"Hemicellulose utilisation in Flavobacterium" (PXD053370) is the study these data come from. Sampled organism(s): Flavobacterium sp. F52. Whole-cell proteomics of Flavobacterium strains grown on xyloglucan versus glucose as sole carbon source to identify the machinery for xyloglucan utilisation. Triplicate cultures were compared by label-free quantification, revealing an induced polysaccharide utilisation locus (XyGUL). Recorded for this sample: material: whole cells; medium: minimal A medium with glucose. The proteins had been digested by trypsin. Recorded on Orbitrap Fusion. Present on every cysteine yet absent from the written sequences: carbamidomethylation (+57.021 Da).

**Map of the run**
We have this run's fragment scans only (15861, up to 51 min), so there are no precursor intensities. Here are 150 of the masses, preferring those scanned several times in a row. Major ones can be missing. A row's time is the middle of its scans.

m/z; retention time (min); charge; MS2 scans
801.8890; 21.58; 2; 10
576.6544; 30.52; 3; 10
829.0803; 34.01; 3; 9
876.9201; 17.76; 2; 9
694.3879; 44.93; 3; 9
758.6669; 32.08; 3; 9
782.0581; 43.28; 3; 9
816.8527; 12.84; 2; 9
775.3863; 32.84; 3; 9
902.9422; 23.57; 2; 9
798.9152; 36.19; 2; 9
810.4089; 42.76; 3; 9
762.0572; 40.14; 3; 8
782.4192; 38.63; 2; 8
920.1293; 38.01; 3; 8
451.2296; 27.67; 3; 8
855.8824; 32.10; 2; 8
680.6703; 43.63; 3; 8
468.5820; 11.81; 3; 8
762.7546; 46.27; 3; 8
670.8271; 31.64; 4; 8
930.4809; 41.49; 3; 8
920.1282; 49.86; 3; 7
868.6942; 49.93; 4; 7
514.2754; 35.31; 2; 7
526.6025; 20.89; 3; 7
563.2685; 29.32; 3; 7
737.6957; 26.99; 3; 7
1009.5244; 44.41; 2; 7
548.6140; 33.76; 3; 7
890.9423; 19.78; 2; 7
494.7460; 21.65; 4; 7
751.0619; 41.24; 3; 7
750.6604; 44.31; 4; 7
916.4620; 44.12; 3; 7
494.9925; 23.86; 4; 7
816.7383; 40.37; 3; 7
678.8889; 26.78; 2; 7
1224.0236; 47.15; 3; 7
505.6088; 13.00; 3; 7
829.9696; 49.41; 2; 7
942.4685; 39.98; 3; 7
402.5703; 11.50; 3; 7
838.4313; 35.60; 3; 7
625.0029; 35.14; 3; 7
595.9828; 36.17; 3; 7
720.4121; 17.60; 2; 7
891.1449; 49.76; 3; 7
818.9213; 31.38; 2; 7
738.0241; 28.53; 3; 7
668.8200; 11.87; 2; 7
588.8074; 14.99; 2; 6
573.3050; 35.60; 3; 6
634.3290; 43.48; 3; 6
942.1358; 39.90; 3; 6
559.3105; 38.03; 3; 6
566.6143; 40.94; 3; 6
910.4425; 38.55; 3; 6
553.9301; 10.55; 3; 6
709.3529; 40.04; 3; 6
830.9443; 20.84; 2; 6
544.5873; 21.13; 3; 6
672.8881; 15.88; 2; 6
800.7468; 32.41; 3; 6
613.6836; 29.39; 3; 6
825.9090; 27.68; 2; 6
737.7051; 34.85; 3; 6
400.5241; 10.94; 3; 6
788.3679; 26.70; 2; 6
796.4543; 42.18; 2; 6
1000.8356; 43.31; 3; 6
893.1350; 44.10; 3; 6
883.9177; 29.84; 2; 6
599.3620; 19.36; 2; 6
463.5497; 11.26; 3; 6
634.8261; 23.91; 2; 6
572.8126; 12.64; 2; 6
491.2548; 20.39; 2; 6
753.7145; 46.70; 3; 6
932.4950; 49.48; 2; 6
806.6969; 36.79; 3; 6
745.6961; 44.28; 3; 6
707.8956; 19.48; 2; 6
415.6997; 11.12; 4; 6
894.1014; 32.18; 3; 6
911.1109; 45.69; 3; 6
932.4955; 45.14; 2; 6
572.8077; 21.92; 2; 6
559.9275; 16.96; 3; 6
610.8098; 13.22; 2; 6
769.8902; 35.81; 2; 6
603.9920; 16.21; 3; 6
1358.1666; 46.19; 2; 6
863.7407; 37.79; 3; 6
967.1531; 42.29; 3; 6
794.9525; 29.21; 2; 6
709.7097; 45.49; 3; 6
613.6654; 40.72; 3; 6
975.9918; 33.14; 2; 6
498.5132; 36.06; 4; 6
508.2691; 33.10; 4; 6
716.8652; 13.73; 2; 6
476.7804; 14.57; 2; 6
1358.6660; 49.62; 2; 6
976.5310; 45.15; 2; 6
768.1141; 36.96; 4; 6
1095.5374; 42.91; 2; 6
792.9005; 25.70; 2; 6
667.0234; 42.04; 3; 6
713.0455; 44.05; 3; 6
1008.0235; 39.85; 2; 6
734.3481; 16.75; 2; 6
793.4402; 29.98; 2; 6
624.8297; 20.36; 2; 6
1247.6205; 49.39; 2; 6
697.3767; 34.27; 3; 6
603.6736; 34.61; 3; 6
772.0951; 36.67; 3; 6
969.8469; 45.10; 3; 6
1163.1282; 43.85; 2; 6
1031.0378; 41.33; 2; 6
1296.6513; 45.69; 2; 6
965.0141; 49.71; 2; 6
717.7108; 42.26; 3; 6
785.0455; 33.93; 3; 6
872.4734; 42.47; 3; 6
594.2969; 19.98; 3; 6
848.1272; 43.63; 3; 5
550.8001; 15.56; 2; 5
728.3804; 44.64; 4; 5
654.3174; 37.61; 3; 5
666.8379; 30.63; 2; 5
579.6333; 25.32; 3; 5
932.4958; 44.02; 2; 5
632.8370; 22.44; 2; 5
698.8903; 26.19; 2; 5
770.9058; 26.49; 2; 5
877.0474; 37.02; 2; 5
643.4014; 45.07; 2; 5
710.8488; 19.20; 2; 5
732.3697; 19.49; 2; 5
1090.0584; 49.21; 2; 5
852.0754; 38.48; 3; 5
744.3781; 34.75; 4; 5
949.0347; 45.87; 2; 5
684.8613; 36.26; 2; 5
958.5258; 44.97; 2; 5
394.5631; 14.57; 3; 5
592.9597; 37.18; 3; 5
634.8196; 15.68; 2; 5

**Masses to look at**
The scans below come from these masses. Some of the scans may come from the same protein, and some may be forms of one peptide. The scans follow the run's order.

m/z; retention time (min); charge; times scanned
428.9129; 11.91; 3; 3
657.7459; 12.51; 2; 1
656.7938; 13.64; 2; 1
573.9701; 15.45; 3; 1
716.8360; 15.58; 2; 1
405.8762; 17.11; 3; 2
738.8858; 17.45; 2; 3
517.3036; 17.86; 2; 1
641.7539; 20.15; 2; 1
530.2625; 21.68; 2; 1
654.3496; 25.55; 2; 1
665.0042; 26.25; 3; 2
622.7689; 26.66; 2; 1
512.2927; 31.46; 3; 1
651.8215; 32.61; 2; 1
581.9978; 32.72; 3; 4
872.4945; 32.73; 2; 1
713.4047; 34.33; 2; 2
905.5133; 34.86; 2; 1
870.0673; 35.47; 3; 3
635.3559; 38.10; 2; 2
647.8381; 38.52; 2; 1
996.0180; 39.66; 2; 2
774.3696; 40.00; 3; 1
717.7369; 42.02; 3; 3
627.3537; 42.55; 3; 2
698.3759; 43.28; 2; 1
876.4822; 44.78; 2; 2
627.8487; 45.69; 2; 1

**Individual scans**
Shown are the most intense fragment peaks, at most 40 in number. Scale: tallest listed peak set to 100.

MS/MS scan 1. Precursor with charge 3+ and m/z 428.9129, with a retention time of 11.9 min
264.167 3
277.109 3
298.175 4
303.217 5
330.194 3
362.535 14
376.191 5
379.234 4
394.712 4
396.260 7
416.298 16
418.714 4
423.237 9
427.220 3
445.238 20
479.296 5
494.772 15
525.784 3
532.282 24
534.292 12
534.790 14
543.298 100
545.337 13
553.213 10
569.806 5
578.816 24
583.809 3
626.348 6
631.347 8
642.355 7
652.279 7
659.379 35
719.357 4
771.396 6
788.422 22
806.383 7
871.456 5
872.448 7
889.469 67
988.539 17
Rank 1: KAPLSENELKR (confidence 99%)
Protein: a variant or close relative of Peptidase S8/S53 subtilisin kexin sedolisin (NU08_0788, A0A444W2W2, Flavobacterium anhuiense)
Fragment ions: 416.30 -> y3, 545.34 -> y4, 659.38 -> y5, 330.19 -> y5++, 788.42 -> y6, 394.71 -> y6++, 988.54 -> y8, 494.77 -> y8++, 543.30 -> y9++, 362.54 -> y9+++, 578.82 -> y10++, 626.35 -> b6, 264.17 -> y4-H2O++, 642.36 -> y5-NH3, 771.40 -> y6-NH3, 534.29 -> y9-H2O++, 534.79 -> y9-NH3++, 569.81 -> y10-H2O++, 479.30 -> b5-H2O, 423.24 -> p-NH3+++, 298.18 -> int. PLS, 427.22 -> int. PLSE
Another precursor seems to contribute: YHHDVVGVNSR/3 at m/z 428.21, with 376.19 -> y3, 532.28 -> y5, 553.21 -> b4, 631.35 -> y6, 652.28 -> b5

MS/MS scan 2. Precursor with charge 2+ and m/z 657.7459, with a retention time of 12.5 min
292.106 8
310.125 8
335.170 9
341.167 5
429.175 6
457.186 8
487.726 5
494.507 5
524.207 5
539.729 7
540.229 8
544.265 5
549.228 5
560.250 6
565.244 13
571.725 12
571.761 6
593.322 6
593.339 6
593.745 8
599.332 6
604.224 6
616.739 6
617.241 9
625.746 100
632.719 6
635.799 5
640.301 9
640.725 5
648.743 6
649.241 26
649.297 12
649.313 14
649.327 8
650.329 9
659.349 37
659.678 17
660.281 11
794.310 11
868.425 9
Rank 1: GDHFM[Oxidation]M[Oxidation]NDGMK (confidence 70%) or GDHFM[Oxidation]MNDGM[Oxidation]K (confidence 15%)
Same sequence; the site is what is uncertain.
Fragment ions (first sequence): 335.17 -> y3, 571.73 -> y9++, 457.19 -> b4, 604.22 -> b5, 539.73 -> y9-CH4SO++, 292.11 -> b3-H2O, 625.75 -> p-CH4SO++, 648.74 -> p-H2O++, 649.24 -> p-NH3++, 540.23 -> y9-CH4SO++ iso1

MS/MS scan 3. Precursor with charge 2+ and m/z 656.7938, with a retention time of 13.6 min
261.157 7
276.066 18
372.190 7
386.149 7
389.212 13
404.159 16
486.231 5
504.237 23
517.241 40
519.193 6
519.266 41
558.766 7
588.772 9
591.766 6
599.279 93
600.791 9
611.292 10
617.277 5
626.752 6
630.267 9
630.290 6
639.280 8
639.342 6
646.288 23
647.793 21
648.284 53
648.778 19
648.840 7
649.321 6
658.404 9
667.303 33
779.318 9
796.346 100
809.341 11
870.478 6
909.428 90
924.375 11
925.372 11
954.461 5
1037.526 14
Rank 1: DCKIEYDQNK (confidence 99%)
Protein: N-succinylornithine carbamoyltransferase (argF', A0AAC9GKB0, Flavobacterium anhuiense)
Fragment ions: 261.16 -> y2, 389.21 -> y3, 504.24 -> y4, 667.30 -> y5, 796.35 -> y6, 909.43 -> y7, 1037.53 -> y8, 519.27 -> y8++, 599.28 -> y9++, 276.07 -> b2, 404.16 -> b3, 517.24 -> b4, 646.29 -> b5, 809.34 -> b6, 924.38 -> b7, 372.19 -> y3-NH3, 486.23 -> y4-H2O, 779.32 -> y6-NH3, 386.15 -> b3-H2O, 647.79 -> p-H2O++, 648.28 -> p-NH3++, 925.37 -> b7 iso1

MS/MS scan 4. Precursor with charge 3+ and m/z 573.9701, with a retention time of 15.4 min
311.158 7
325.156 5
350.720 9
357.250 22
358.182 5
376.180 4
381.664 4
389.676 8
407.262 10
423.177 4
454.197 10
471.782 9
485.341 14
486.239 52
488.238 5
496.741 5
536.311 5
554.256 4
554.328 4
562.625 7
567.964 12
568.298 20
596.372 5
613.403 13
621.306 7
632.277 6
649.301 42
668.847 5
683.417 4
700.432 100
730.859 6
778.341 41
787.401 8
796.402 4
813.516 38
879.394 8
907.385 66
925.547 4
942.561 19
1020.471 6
Rank 1: SRNQYEEISQKPLK (confidence 99%)
Protein: 4-hydroxythreonine-4-phosphate dehydrogenase (NU08_1647, A0A444W0G0, Flavobacterium anhuiense)
Fragment ions: 357.25 -> y3, 485.34 -> y4, 613.40 -> y5, 700.43 -> y6, 350.72 -> y6++, 813.52 -> y7, 407.26 -> y7++, 942.56 -> y8, 471.78 -> y8++, 536.31 -> y9++, 358.18 -> b3, 486.24 -> b4, 649.30 -> b5, 325.16 -> b5++, 778.34 -> b6, 389.68 -> b6++, 907.39 -> b7, 454.20 -> b7++, 1020.47 -> b8, 554.26 -> b9++, 730.86 -> b12++, 787.40 -> b13++, 596.37 -> y5-NH3, 632.28 -> b5-NH3, 621.31 -> a5, 879.39 -> a7, 567.96 -> p-H2O+++, 568.30 -> p-NH3+++

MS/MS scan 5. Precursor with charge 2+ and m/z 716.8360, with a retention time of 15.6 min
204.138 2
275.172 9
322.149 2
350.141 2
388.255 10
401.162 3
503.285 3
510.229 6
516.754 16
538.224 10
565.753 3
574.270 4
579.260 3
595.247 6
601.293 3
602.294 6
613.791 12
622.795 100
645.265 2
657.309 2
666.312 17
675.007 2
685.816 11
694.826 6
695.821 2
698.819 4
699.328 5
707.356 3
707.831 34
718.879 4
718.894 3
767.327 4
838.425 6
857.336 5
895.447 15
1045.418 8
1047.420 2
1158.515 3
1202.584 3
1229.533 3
Rank 1: TSPDHGTAYDIAGK (confidence 99%)
Protein: 4-hydroxythreonine-4-phosphate dehydrogenase (NU08_1647, A0A444W0G0, Flavobacterium anhuiense)
Fragment ions: 204.14 -> y2, 275.17 -> y3, 388.26 -> y4, 503.29 -> y5, 838.43 -> y8, 895.45 -> y9, 516.75 -> y10++, 574.27 -> y11++, 622.80 -> y12++, 666.31 -> y13++, 401.16 -> b4, 538.22 -> b5, 595.25 -> b6, 767.33 -> b8, 1045.42 -> b10, 1158.52 -> b11, 1229.53 -> b12, 565.75 -> y11-NH3++, 613.79 -> y12-H2O++, 657.31 -> y13-H2O++, 510.23 -> a5, 707.83 -> p-H2O++

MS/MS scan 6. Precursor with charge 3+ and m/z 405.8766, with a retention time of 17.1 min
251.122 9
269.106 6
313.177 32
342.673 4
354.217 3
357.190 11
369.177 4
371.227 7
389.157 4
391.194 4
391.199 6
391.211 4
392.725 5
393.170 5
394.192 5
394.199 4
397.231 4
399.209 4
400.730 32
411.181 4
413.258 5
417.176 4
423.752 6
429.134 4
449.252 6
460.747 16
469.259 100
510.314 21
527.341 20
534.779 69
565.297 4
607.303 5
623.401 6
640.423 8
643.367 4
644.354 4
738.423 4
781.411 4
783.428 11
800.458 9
Rank 1: FMHCLPVRR (confidence 99%)
Protein: N-succinylornithine carbamoyltransferase (argF', A0AAC9GKB0, Flavobacterium anhuiense)
Fragment ions: 527.34 -> y4, 640.42 -> y5, 800.46 -> y6, 400.73 -> y6++, 469.26 -> y7++, 313.18 -> y7+++, 534.78 -> y8++, 413.26 -> y3-NH3, 510.31 -> y4-NH3, 623.40 -> y5-NH3, 783.43 -> y6-NH3, 460.75 -> y7-NH3++, 251.12 -> a2, 269.11 -> int. MH, 411.18 -> int. HCL, 429.13 -> int. MHC

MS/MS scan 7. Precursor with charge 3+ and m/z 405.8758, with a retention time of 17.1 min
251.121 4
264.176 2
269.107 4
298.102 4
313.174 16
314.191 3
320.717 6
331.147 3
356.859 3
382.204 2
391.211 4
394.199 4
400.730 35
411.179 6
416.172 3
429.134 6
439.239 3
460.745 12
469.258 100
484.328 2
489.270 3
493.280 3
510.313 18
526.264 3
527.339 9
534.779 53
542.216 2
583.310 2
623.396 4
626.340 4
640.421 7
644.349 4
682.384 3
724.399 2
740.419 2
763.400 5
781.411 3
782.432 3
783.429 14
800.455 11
The same precursor as scan 6 and at about the same time. Recurring here: that scan's y4, y5, y6, y6++, y7++, y7+++ and y8++.
Rank 1: FMHCLPVRR (confidence 99%)
Protein: N-succinylornithine carbamoyltransferase (argF', A0AAC9GKB0, Flavobacterium anhuiense)
Fragment ions: 527.34 -> y4, 264.18 -> y4++, 640.42 -> y5, 320.72 -> y5++, 800.46 -> y6, 400.73 -> y6++, 469.26 -> y7++, 313.17 -> y7+++, 534.78 -> y8++, 416.17 -> b3, 314.19 -> y2-NH3, 510.31 -> y4-NH3, 623.40 -> y5-NH3, 783.43 -> y6-NH3, 460.75 -> y7-NH3++, 526.26 -> y8-NH3++, 251.12 -> a2, 269.11 -> int. MH, 411.18 -> int. HCL, 429.13 -> int. MHC, 542.22 -> int. MHCL

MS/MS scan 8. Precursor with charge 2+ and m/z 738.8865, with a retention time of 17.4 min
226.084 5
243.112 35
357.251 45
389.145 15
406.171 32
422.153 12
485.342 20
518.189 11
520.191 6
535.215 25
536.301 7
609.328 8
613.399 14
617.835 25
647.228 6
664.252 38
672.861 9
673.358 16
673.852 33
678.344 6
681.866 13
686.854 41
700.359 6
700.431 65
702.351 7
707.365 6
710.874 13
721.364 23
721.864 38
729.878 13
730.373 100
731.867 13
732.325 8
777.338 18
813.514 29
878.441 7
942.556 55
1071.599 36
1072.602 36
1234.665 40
Relative to scan 4, the neutral mass is about 243.13 Da lighter. Recurring here: scan 4's y3, y4, y5, y6, y7, y8 and y9++. Shifted by that mass: scan 4's b4 to 243.11 (b2 here), b5 to 406.17 (b3 here), b6 to 535.22 (b4 here), b7 to 664.25 (b5 here), b8 to 777.34 (b6 here).
Rank 1: NQYEEISQKPLK (confidence 99%)
Protein: 4-hydroxythreonine-4-phosphate dehydrogenase (NU08_1647, A0A444W0G0, Flavobacterium anhuiense)
Fragment ions: 357.25 -> y3, 485.34 -> y4, 613.40 -> y5, 700.43 -> y6, 813.51 -> y7, 942.56 -> y8, 1071.60 -> y9, 536.30 -> y9++, 1234.67 -> y10, 617.84 -> y10++, 681.87 -> y11++, 243.11 -> b2, 406.17 -> b3, 535.22 -> b4, 664.25 -> b5, 777.34 -> b6, 609.33 -> y10-NH3++, 672.86 -> y11-H2O++, 673.36 -> y11-NH3++, 226.08 -> b2-NH3, 389.15 -> b3-NH3, 518.19 -> b4-NH3, 647.23 -> b5-NH3, 729.88 -> p-H2O++, 730.37 -> p-NH3++, 422.15 -> int. YEE, 1072.60 -> y9 iso1

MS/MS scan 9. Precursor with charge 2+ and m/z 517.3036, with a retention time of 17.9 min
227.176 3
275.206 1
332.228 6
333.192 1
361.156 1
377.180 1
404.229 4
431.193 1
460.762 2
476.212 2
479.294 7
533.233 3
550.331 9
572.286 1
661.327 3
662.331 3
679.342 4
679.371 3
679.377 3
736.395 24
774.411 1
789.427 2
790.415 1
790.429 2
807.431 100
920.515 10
Rank 1: LIAGEAFGKK (confidence 99%)
Protein: Quercetin 2,3-dioxygenase (yhhW_2, A0AAC9D667, Flavobacterium anhuiense)
Fragment ions: 275.21 -> y2, 332.23 -> y3, 479.29 -> y4, 550.33 -> y5, 679.38 -> y6, 736.40 -> y7, 807.43 -> y8, 920.52 -> y9, 460.76 -> y9++, 227.18 -> b2, 789.43 -> y8-H2O, 790.42 -> y8-NH3, 333.19 -> int. FGK, 404.23 -> int. AFGK

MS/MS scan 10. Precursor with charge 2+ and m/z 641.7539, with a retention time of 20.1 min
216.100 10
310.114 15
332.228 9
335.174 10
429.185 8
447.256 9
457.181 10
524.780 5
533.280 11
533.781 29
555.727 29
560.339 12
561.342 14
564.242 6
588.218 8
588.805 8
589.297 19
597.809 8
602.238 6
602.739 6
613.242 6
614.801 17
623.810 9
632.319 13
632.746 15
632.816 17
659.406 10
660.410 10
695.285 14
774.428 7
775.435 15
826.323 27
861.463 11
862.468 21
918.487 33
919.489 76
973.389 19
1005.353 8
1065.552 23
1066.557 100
Rank 1: GDHFMMNDGMK (confidence 99%)
Fragment ions: 335.17 -> y3, 564.24 -> y5, 695.29 -> y6, 826.32 -> y7, 973.39 -> y8, 555.73 -> y9++, 613.24 -> y10++, 310.11 -> b3, 457.18 -> b4, 588.22 -> b5, 1005.35 -> b9, 429.19 -> a4, 632.75 -> p-H2O++

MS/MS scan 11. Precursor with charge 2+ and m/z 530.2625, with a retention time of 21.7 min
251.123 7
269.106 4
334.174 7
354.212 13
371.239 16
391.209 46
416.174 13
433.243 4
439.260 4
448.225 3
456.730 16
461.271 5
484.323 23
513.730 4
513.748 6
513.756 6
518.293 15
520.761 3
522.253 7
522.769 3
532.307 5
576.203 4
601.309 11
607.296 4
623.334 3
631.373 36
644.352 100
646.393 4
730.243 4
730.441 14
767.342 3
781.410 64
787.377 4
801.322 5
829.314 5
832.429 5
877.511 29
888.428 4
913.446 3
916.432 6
Relative to scan 7, this peptide measures about 156.10 Da lighter. Shared peaks include scan 7's b3. Shifted by that mass, divided by the ion's charge: that scan's y4 to 371.24 (y3 here), y5 to 484.32 (y4 here), y6 to 644.35 (y5 here), y7++ to 391.21 (y6++ here), y8++ to 456.73 (y7++ here).
Rank 1: FMHCLPVR (confidence 99%)
Protein: N-succinylornithine carbamoyltransferase (argF', A0AAC9GKB0, Flavobacterium anhuiense)
Fragment ions: 371.24 -> y3, 484.32 -> y4, 644.35 -> y5, 781.41 -> y6, 391.21 -> y6++, 456.73 -> y7++, 416.17 -> b3, 576.20 -> b4, 354.21 -> y3-NH3, 251.12 -> a2, 269.11 -> int. MH

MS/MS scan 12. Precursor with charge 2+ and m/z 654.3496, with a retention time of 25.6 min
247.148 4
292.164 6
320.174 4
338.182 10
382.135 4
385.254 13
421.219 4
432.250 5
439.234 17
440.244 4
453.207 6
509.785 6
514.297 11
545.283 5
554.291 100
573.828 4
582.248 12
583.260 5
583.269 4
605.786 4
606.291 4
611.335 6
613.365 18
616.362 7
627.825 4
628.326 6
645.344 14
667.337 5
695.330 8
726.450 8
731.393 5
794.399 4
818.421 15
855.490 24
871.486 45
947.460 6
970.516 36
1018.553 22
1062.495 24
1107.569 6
Rank 1: SLHDEIVEPLR (confidence 99%)
Fragment ions: 385.25 -> y3, 514.30 -> y4, 613.37 -> y5, 726.45 -> y6, 855.49 -> y7, 970.52 -> y8, 1107.57 -> y9, 554.29 -> y9++, 338.18 -> b3, 453.21 -> b4, 582.25 -> b5, 695.33 -> b6, 794.40 -> b7, 545.28 -> y9-H2O++, 320.17 -> b3-H2O, 667.34 -> a6, 645.34 -> p-H2O++, 382.14 -> int. HDE

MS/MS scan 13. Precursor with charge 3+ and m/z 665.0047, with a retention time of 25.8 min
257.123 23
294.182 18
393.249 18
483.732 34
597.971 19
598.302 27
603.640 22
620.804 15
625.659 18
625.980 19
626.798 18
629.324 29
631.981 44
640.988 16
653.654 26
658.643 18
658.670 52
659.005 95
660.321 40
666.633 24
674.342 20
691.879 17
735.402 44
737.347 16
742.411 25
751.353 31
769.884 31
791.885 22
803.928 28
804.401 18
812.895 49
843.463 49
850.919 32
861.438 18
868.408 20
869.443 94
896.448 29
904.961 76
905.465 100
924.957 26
Rank 1: no confident match

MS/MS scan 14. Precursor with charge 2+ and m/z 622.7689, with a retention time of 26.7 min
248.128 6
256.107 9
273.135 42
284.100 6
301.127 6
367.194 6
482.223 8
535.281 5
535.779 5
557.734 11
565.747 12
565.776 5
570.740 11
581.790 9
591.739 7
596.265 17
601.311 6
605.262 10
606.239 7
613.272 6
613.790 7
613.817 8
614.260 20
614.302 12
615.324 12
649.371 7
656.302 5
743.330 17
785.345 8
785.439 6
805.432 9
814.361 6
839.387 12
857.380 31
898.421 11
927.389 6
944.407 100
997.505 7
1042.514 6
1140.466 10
Rank 1: NWSNFNDYGK (confidence 99%)
Protein: N-succinylornithine carbamoyltransferase (argF', A0AAC9GKB0, Flavobacterium anhuiense)
Fragment ions: 367.19 -> y3, 482.22 -> y4, 596.27 -> y5, 743.33 -> y6, 857.38 -> y7, 944.41 -> y8, 565.75 -> y9++, 301.13 -> b2, 927.39 -> y8-NH3, 284.10 -> b2-NH3, 273.14 -> a2, 614.26 -> p-NH3++

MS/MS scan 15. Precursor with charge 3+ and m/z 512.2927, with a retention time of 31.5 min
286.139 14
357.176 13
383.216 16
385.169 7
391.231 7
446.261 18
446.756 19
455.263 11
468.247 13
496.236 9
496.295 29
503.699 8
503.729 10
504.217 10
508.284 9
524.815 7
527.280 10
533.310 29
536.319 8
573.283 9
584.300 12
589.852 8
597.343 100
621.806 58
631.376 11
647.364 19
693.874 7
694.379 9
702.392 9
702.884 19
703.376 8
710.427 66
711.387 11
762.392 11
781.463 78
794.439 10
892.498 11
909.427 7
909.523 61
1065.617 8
Rank 1: LQDIGVQALTIHAR (confidence 99%)
Protein: tRNA-dihydrouridine synthase (SAMN02927916_0840, A0ABY0LAK1, Flavobacterium anhuiense)
Fragment ions: 383.22 -> y3, 496.30 -> y4, 597.34 -> y5, 710.43 -> y6, 781.46 -> y7, 391.23 -> y7++, 909.52 -> y8, 455.26 -> y8++, 1065.62 -> y10, 533.31 -> y10++, 589.85 -> y11++, 647.36 -> y12++, 711.39 -> y13++, 357.18 -> b3, 527.28 -> b5, 892.50 -> y8-NH3, 446.26 -> y8-H2O++, 446.76 -> y8-NH3++, 702.39 -> y13-H2O++, 702.88 -> y13-NH3++, 286.14 -> int. DIG

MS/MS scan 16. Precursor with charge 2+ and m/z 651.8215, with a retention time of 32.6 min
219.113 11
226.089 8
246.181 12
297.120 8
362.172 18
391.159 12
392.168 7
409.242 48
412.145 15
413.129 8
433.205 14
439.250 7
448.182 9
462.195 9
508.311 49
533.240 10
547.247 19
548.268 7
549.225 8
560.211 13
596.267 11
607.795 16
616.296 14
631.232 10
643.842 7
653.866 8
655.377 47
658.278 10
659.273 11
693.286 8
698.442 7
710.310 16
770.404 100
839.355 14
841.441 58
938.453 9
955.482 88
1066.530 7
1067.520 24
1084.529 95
Rank 1: AFENADFVYVK (confidence 99%)
Protein: N-succinylornithine carbamoyltransferase (argF', A0AAC9GKB0, Flavobacterium anhuiense)
Fragment ions: 246.18 -> y2, 409.24 -> y3, 508.31 -> y4, 655.38 -> y5, 770.40 -> y6, 841.44 -> y7, 955.48 -> y8, 1084.53 -> y9, 616.30 -> y10++, 219.11 -> b2, 462.20 -> b4, 533.24 -> b5, 938.45 -> y8-NH3, 607.80 -> y10-NH3++, 631.23 -> b6-NH3, 362.17 -> int. DFV, 391.16 -> int. FEN, 433.21 -> int. ADFV, 448.18 -> int. NADF

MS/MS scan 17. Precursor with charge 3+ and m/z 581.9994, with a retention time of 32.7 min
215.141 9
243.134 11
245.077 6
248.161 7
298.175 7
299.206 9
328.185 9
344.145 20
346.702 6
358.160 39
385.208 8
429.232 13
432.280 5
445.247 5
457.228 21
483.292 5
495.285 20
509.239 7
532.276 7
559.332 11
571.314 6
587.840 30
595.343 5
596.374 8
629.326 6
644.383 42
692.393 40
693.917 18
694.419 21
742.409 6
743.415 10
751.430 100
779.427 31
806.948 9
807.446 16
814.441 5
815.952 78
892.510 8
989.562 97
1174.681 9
Rank 1: VEEVIGKPLSPYAITK (confidence 99%)
Fragment ions: 248.16 -> y2, 432.28 -> y4, 595.34 -> y5, 298.18 -> y5++, 692.39 -> y6, 346.70 -> y6++, 779.43 -> y7, 892.51 -> y8, 989.56 -> y9, 495.29 -> y9++, 559.33 -> y10++, 1174.68 -> y11, 587.84 -> y11++, 644.38 -> y12++, 693.92 -> y13++, 358.16 -> b3, 457.23 -> b4, 814.44 -> y15-NH3++, 429.23 -> a4, 299.21 -> int. IGK, 629.33 -> int. PLSPYA, 694.42 -> y13++ iso1

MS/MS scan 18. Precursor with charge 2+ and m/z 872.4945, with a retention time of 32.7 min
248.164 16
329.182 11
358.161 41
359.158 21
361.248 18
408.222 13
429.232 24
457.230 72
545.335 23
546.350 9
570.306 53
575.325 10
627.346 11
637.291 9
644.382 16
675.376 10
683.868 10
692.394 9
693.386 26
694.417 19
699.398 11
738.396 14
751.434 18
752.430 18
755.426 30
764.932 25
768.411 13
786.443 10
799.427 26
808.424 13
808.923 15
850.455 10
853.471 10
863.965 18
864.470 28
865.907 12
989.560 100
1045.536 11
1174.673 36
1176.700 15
Same neutral mass as scan 17, in a different charge state and at about the same time. The peaks in common include that scan's b3, b4, y2, y6, y9, y11 and y12++.
Rank 1: VEEVIGKPLSPYAITK (confidence 99%)
Fragment ions: 248.16 -> y2, 361.25 -> y3, 692.39 -> y6, 989.56 -> y9, 1174.67 -> y11, 644.38 -> y12++, 358.16 -> b3, 457.23 -> b4, 570.31 -> b5, 627.35 -> b6, 755.43 -> b7, 575.33 -> b11++, 799.43 -> b15++, 675.38 -> y6-NH3, 738.40 -> b7-NH3, 683.87 -> b13-NH3++, 429.23 -> a4, 863.97 -> p-NH3++, 864.47 -> p-NH3++ iso1

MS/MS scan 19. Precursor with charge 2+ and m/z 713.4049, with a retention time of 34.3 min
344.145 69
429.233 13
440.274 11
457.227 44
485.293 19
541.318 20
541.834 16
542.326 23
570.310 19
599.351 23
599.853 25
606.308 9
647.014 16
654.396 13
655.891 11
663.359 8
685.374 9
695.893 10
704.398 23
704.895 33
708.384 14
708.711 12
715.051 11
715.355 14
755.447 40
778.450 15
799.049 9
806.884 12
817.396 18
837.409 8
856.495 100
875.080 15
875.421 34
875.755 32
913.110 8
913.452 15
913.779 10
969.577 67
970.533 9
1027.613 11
Rank 1: DIDILTTITHKR (confidence 99%)
Protein: Universal stress protein family protein (BB050_03388, A0AAC9D4N4, Flavobacterium anhuiense)
Fragment ions: 440.27 -> y3, 541.32 -> y4, 654.40 -> y5, 755.45 -> y6, 856.50 -> y7, 969.58 -> y8, 485.29 -> y8++, 541.83 -> y9++, 599.35 -> y10++, 655.89 -> y11++, 344.15 -> b3, 457.23 -> b4, 570.31 -> b5, 429.23 -> a4, 704.40 -> p-H2O++, 704.90 -> p-NH3++, 599.85 -> y10++ iso1

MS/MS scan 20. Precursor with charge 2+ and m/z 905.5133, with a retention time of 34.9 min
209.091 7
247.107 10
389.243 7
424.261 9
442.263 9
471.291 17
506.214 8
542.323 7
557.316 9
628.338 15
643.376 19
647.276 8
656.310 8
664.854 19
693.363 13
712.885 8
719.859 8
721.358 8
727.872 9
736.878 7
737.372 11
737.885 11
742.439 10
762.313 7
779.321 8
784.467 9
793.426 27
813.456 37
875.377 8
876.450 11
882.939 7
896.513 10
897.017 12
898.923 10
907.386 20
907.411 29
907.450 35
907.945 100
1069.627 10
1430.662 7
Rank 1: ALKEGEIDVLVTAPINK (confidence 99%)
Protein: a variant or close relative of 4-hydroxythreonine-4-phosphate dehydrogenase (NU08_1647, A0A444W0G0, Flavobacterium anhuiense)
Fragment ions: 471.29 -> y4, 542.32 -> y5, 643.38 -> y6, 742.44 -> y7, 1069.63 -> y10, 813.46 -> y15++, 442.26 -> b4, 628.34 -> b6, 424.26 -> b4-H2O, 896.51 -> p-H2O++, 897.02 -> p-NH3++

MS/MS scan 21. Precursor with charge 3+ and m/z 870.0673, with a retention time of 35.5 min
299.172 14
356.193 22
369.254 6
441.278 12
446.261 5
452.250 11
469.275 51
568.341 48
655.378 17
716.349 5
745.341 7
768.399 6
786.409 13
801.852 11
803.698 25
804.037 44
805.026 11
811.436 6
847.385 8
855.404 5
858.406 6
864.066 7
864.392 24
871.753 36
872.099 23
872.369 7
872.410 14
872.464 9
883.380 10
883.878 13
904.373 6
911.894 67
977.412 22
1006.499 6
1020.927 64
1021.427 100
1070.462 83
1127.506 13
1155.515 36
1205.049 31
Rank 1: AQVGIVSMGYDGNTCNMHLNDLAK (confidence 90%)
Fragment ions: 446.26 -> y4, 801.85 -> y14++, 883.38 -> y15++, 911.89 -> y16++, 977.41 -> y17++, 1020.93 -> y18++, 1070.46 -> y19++, 1155.52 -> y21++, 1205.05 -> y22++, 803.70 -> y22+++, 299.17 -> b3, 356.19 -> b4, 469.28 -> b5, 568.34 -> b6, 655.38 -> b7, 786.41 -> b8, 1006.50 -> b10, 452.25 -> b5-NH3, 768.40 -> b8-H2O, 441.28 -> a5, 864.07 -> p-H2O+++, 864.39 -> p-NH3+++, 804.04 -> y22+++ iso1, 883.88 -> y15++ iso1, 1021.43 -> y18++ iso1

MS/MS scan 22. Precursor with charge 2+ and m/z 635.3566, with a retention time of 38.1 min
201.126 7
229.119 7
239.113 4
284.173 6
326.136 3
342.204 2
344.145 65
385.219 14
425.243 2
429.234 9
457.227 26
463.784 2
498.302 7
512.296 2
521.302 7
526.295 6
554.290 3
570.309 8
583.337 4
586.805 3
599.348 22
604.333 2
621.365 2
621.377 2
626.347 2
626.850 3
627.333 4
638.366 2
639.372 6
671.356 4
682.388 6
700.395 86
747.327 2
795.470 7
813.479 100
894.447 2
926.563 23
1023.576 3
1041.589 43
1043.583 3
Against scan 19, this peptide measures about 156.10 Da lighter. Recurring here: scan 19's b3, b4 and b5. Moved by the same mass: that scan's y3 to 284.17 (y2 here), y4 to 385.22 (y3 here), y5 to 498.30 (y4 here), y6 to 599.35 (y5 here), y7 to 700.40 (y6 here).
Rank 1: DIDILTTITHK (confidence 99%)
Protein: Universal stress protein family protein (BB050_03388, A0AAC9D4N4, Flavobacterium anhuiense)
Fragment ions: 284.17 -> y2, 385.22 -> y3, 498.30 -> y4, 599.35 -> y5, 700.40 -> y6, 813.48 -> y7, 926.56 -> y8, 463.78 -> y8++, 1041.59 -> y9, 521.30 -> y9++, 229.12 -> b2, 344.15 -> b3, 457.23 -> b4, 570.31 -> b5, 671.36 -> b6, 682.39 -> y6-H2O, 795.47 -> y7-H2O, 1023.58 -> y9-H2O, 512.30 -> y9-H2O++, 326.14 -> b3-H2O, 201.13 -> a2, 429.23 -> a4, 626.35 -> p-H2O++, 626.85 -> p-NH3++, 239.11 -> int. TH, 342.20 -> int. IDI

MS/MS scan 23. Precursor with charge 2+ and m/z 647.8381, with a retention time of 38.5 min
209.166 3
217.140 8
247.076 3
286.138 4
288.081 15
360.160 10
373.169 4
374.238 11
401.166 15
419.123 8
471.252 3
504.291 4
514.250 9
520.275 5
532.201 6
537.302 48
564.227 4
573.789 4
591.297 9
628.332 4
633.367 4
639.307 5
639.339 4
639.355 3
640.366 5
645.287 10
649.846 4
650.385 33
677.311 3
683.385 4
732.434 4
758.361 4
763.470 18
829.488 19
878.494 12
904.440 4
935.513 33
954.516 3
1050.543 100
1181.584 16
Rank 1: LMDGDLIYNLK (confidence 99%)
Protein: Universal stress protein family protein (BB050_03388, A0AAC9D4N4, Flavobacterium anhuiense)
Fragment ions: 374.24 -> y3, 537.30 -> y4, 650.39 -> y5, 763.47 -> y6, 878.49 -> y7, 935.51 -> y8, 1050.54 -> y9, 1181.58 -> y10, 591.30 -> y10++, 360.16 -> b3, 532.20 -> b5, 645.29 -> b6, 520.28 -> y4-NH3, 633.37 -> y5-NH3, 217.14 -> a2, 247.08 -> int. MD, 286.14 -> int. GDL, 288.08 -> int. DGD, 401.17 -> int. DGDL, 419.12 -> int. MDGD

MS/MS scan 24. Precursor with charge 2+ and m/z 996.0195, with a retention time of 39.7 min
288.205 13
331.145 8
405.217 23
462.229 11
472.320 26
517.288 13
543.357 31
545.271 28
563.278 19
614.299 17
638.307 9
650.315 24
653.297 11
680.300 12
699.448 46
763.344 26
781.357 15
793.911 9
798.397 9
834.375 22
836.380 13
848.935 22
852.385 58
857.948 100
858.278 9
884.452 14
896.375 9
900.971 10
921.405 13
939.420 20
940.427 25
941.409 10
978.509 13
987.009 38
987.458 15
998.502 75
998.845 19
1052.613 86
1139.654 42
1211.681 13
Rank 1: YLQGTSMASPNAAGVAALIR (confidence 99%)
Protein: Peptidase S8/S53 subtilisin kexin sedolisin (NU08_0788, A0A444W2W2, Flavobacterium anhuiense)
Fragment ions: 288.21 -> y2, 472.32 -> y4, 543.36 -> y5, 699.45 -> y7, 1052.61 -> y11, 1139.65 -> y12, 793.91 -> y17++, 857.95 -> y18++, 405.22 -> b3, 462.23 -> b4, 563.28 -> b5, 650.32 -> b6, 781.36 -> b7, 852.39 -> b8, 939.42 -> b9, 848.94 -> y18-H2O++, 545.27 -> b5-H2O, 763.34 -> b7-H2O, 834.38 -> b8-H2O, 921.41 -> b9-H2O, 987.01 -> p-H2O++

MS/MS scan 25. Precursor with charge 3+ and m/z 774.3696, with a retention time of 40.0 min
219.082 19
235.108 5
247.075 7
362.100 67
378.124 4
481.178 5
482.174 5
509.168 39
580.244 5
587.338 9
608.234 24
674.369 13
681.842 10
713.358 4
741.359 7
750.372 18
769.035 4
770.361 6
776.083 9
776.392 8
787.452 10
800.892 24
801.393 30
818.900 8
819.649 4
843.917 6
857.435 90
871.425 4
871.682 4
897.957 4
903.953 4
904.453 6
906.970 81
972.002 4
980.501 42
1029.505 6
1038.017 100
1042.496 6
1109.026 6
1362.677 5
Rank 1: DMDFVITHPEGYELSPEITK (confidence 99%)
Protein: N-succinylornithine carbamoyltransferase (argF', A0AAC9GKB0, Flavobacterium anhuiense)
Fragment ions: 587.34 -> y5, 674.37 -> y6, 787.45 -> y7, 1362.68 -> y12, 681.84 -> y12++, 750.37 -> y13++, 800.89 -> y14++, 857.44 -> y15++, 906.97 -> y16++, 980.50 -> y17++, 1038.02 -> y18++, 247.08 -> b2, 362.10 -> b3, 509.17 -> b4, 608.23 -> b5, 741.36 -> y13-H2O++, 897.96 -> y16-H2O++, 1029.51 -> y18-NH3++, 219.08 -> a2, 580.24 -> a5, 801.39 -> y14++ iso1

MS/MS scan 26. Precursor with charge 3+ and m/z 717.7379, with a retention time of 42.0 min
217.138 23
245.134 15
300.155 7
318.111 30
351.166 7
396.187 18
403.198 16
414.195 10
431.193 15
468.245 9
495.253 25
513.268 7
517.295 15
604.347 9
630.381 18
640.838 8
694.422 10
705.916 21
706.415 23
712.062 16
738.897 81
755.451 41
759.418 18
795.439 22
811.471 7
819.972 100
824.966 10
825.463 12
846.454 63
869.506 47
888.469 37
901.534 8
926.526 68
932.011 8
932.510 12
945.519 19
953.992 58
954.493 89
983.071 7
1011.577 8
Rank 1: EGLNVEVRPVIVSELVEAAK (confidence 99%)
Fragment ions: 517.30 -> y5, 630.38 -> y6, 759.42 -> y7, 846.45 -> y8, 945.52 -> y9, 705.92 -> y13++, 755.45 -> y14++, 819.97 -> y15++, 869.51 -> y16++, 926.53 -> y17++, 983.07 -> y18++, 1011.58 -> y19++, 300.16 -> b3, 414.20 -> b4, 513.27 -> b5, 932.01 -> b17++, 396.19 -> b4-H2O, 495.25 -> b5-H2O, 712.06 -> p-NH3+++, 706.42 -> y13++ iso1, 932.51 -> b17++ iso1

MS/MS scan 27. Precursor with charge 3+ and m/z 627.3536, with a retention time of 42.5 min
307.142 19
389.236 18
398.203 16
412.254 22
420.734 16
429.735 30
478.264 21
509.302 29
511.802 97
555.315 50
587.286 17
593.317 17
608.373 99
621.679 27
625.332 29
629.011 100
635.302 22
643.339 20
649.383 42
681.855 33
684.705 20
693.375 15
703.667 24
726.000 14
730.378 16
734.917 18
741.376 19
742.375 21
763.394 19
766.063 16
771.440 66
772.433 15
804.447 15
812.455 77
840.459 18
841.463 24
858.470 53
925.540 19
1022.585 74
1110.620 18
Rank 1: KSPVPVYSPLYFIEIK (confidence 99%)
Protein: Quercetin 2,3-dioxygenase (yhhW_2, A0AAC9D667, Flavobacterium anhuiense)
Fragment ions: 389.24 -> y3, 649.38 -> y5, 812.46 -> y6, 925.54 -> y7, 1022.59 -> y8, 511.80 -> y8++, 555.32 -> y9++, 734.92 -> y12++, 412.25 -> b4, 509.30 -> b5, 608.37 -> b6, 771.44 -> b7, 858.47 -> b8, 429.74 -> b8++, 478.26 -> b9++, 840.46 -> b8-H2O, 420.73 -> b8-H2O++, 621.68 -> p-NH3+++, 643.34 -> int. PVPVYS, 763.39 -> int. PLYFIE

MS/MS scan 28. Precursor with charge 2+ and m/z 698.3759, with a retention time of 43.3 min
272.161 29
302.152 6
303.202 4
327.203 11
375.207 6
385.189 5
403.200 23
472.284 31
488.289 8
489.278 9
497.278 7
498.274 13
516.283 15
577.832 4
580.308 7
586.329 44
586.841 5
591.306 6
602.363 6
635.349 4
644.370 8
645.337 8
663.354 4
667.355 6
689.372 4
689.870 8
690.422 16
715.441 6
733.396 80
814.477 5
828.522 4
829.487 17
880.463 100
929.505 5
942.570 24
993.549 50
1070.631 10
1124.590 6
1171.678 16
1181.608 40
Rank 1: TLGMLFFNPSLR (confidence 99%)
Protein: N-succinylornithine carbamoyltransferase (argF', A0AAC9GKB0, Flavobacterium anhuiense)
Fragment ions: 472.28 -> y4, 586.33 -> y5, 733.40 -> y6, 880.46 -> y7, 993.55 -> y8, 497.28 -> y8++, 1124.59 -> y9, 1181.61 -> y10, 591.31 -> y10++, 272.16 -> b3, 403.20 -> b4, 516.28 -> b5, 663.35 -> b6, 385.19 -> b4-H2O, 498.27 -> b5-H2O, 645.34 -> b6-H2O, 375.21 -> a4, 488.29 -> a5, 689.37 -> p-H2O++, 302.15 -> int. LGM

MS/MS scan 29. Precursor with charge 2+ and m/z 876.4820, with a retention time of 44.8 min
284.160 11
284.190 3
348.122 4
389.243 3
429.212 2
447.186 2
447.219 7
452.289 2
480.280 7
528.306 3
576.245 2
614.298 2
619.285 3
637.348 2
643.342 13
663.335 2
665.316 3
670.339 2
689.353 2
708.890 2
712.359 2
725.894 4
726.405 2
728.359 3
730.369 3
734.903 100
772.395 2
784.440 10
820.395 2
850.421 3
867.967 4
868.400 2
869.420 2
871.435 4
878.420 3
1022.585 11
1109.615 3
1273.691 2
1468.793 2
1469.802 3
Relative to scan 27, this peptide measures about 128.09 Da lighter. Shared peaks include scan 27's y3, y8 and y12++. Moved by the same mass: that scan's b4 to 284.16 (b3 here), b6 to 480.28 (b5 here), b7 to 643.34 (b6 here), b8 to 730.37 (b7 here).
Rank 1: SPVPVYSPLYFIEIK (confidence 90%)
Protein: Quercetin 2,3-dioxygenase (yhhW_2, A0AAC9D667, Flavobacterium anhuiense)
Fragment ions: 389.24 -> y3, 1022.59 -> y8, 1109.62 -> y9, 1468.79 -> y12, 734.90 -> y12++, 784.44 -> y13++, 284.16 -> b3, 480.28 -> b5, 643.34 -> b6, 730.37 -> b7, 725.89 -> y12-H2O++, 726.41 -> y12-NH3++, 712.36 -> b7-H2O, 867.97 -> p-NH3++, 447.22 -> int. PVYS, 1469.80 -> y12 iso1

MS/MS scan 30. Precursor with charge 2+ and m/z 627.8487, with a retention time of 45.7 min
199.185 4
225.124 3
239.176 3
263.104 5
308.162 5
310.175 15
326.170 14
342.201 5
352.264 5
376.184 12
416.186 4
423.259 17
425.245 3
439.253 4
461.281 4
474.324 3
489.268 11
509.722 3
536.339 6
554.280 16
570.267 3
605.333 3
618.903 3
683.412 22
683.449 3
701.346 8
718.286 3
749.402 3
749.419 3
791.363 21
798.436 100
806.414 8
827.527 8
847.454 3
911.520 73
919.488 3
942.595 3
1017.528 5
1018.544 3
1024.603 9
Rank 1: ETILDFILYK (confidence 99%)
Protein: a variant or close relative of Universal stress protein family protein (BB050_03388, A0AAC9D4N4, Flavobacterium anhuiense)
Fragment ions: 310.18 -> y2, 423.26 -> y3, 536.34 -> y4, 683.41 -> y5, 798.44 -> y6, 911.52 -> y7, 1024.60 -> y8, 326.17 -> b3-H2O, 439.25 -> b4-H2O, 554.28 -> b5-H2O, 701.35 -> b6-H2O, 342.20 -> int. ILD, 376.18 -> int. LDF, 489.27 -> int. ILDF

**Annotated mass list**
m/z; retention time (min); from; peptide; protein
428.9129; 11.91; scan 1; KAPLSENELKR; a variant or close relative of Peptidase S8/S53 subtilisin kexin sedolisin (A0A444W2W2)
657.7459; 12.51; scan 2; GDHFM[Oxidation]M[Oxidation]NDGMK (site uncertain); -
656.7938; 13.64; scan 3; DCKIEYDQNK; argF'
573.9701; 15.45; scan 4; SRNQYEEISQKPLK; 4-hydroxythreonine-4-phosphate dehydrogenase (A0A444W0G0)
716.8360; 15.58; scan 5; TSPDHGTAYDIAGK; 4-hydroxythreonine-4-phosphate dehydrogenase (A0A444W0G0)
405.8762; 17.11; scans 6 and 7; FMHCLPVRR; argF'
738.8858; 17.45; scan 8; NQYEEISQKPLK; 4-hydroxythreonine-4-phosphate dehydrogenase (A0A444W0G0)
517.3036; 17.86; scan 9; LIAGEAFGKK; Quercetin 2,3-dioxygenase (A0AAC9D667)
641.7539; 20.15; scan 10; GDHFMMNDGMK; -
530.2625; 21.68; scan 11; FMHCLPVR; argF'
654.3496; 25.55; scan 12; SLHDEIVEPLR; -
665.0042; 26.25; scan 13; unassigned; -
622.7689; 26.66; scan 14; NWSNFNDYGK; argF'
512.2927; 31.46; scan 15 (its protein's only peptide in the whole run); LQDIGVQALTIHAR; tRNA-dihydrouridine synthase (A0ABY0LAK1) (rests on one peptide)
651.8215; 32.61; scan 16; AFENADFVYVK; argF'
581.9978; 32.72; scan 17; VEEVIGKPLSPYAITK; -
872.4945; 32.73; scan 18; VEEVIGKPLSPYAITK; -
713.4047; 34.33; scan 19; DIDILTTITHKR; Universal stress protein family protein (A0AAC9D4N4)
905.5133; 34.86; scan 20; ALKEGEIDVLVTAPINK; a variant or close relative of 4-hydroxythreonine-4-phosphate dehydrogenase (A0A444W0G0)
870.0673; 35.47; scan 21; AQVGIVSMGYDGNTCNMHLNDLAK; -
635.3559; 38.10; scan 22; DIDILTTITHK; Universal stress protein family protein (A0AAC9D4N4)
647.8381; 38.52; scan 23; LMDGDLIYNLK; Universal stress protein family protein (A0AAC9D4N4)
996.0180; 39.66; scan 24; YLQGTSMASPNAAGVAALIR; Peptidase S8/S53 subtilisin kexin sedolisin (A0A444W2W2)
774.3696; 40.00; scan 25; DMDFVITHPEGYELSPEITK; argF'
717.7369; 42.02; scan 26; EGLNVEVRPVIVSELVEAAK; -
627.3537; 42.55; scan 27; KSPVPVYSPLYFIEIK; Quercetin 2,3-dioxygenase (A0AAC9D667)
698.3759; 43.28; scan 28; TLGMLFFNPSLR; argF'
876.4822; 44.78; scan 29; SPVPVYSPLYFIEIK; Quercetin 2,3-dioxygenase (A0AAC9D667)
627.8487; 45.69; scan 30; ETILDFILYK; a variant or close relative of Universal stress protein family protein (A0AAC9D4N4)

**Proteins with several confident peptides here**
- Scans 1 and 24: 2 peptides of Peptidase S8/S53 subtilisin kexin sedolisin (NU08_0788, A0A444W2W2, Flavobacterium anhuiense) or of its close relatives.
- Scans 3, 6, 7, 11, 14, 16, 25 and 28: 7 peptides of N-succinylornithine carbamoyltransferase (argF', A0AAC9GKB0, Flavobacterium anhuiense). These scans cover residues 37-48, 198-248 and 271-279 of its 317 residues.
- Scans 4, 5, 8 and 20: 4 peptides of 4-hydroxythreonine-4-phosphate dehydrogenase (NU08_1647, A0A444W0G0, Flavobacterium anhuiense) or of its close relatives.
- Scans 9, 27 and 29: 3 peptides of Quercetin 2,3-dioxygenase (yhhW_2, A0AAC9D667, Flavobacterium anhuiense). These scans cover residues 156-180 of its 293 residues.
- Scans 19, 22, 23 and 30: 4 peptides of Universal stress protein family protein (BB050_03388, A0AAC9D4N4, Flavobacterium anhuiense) or of its close relatives.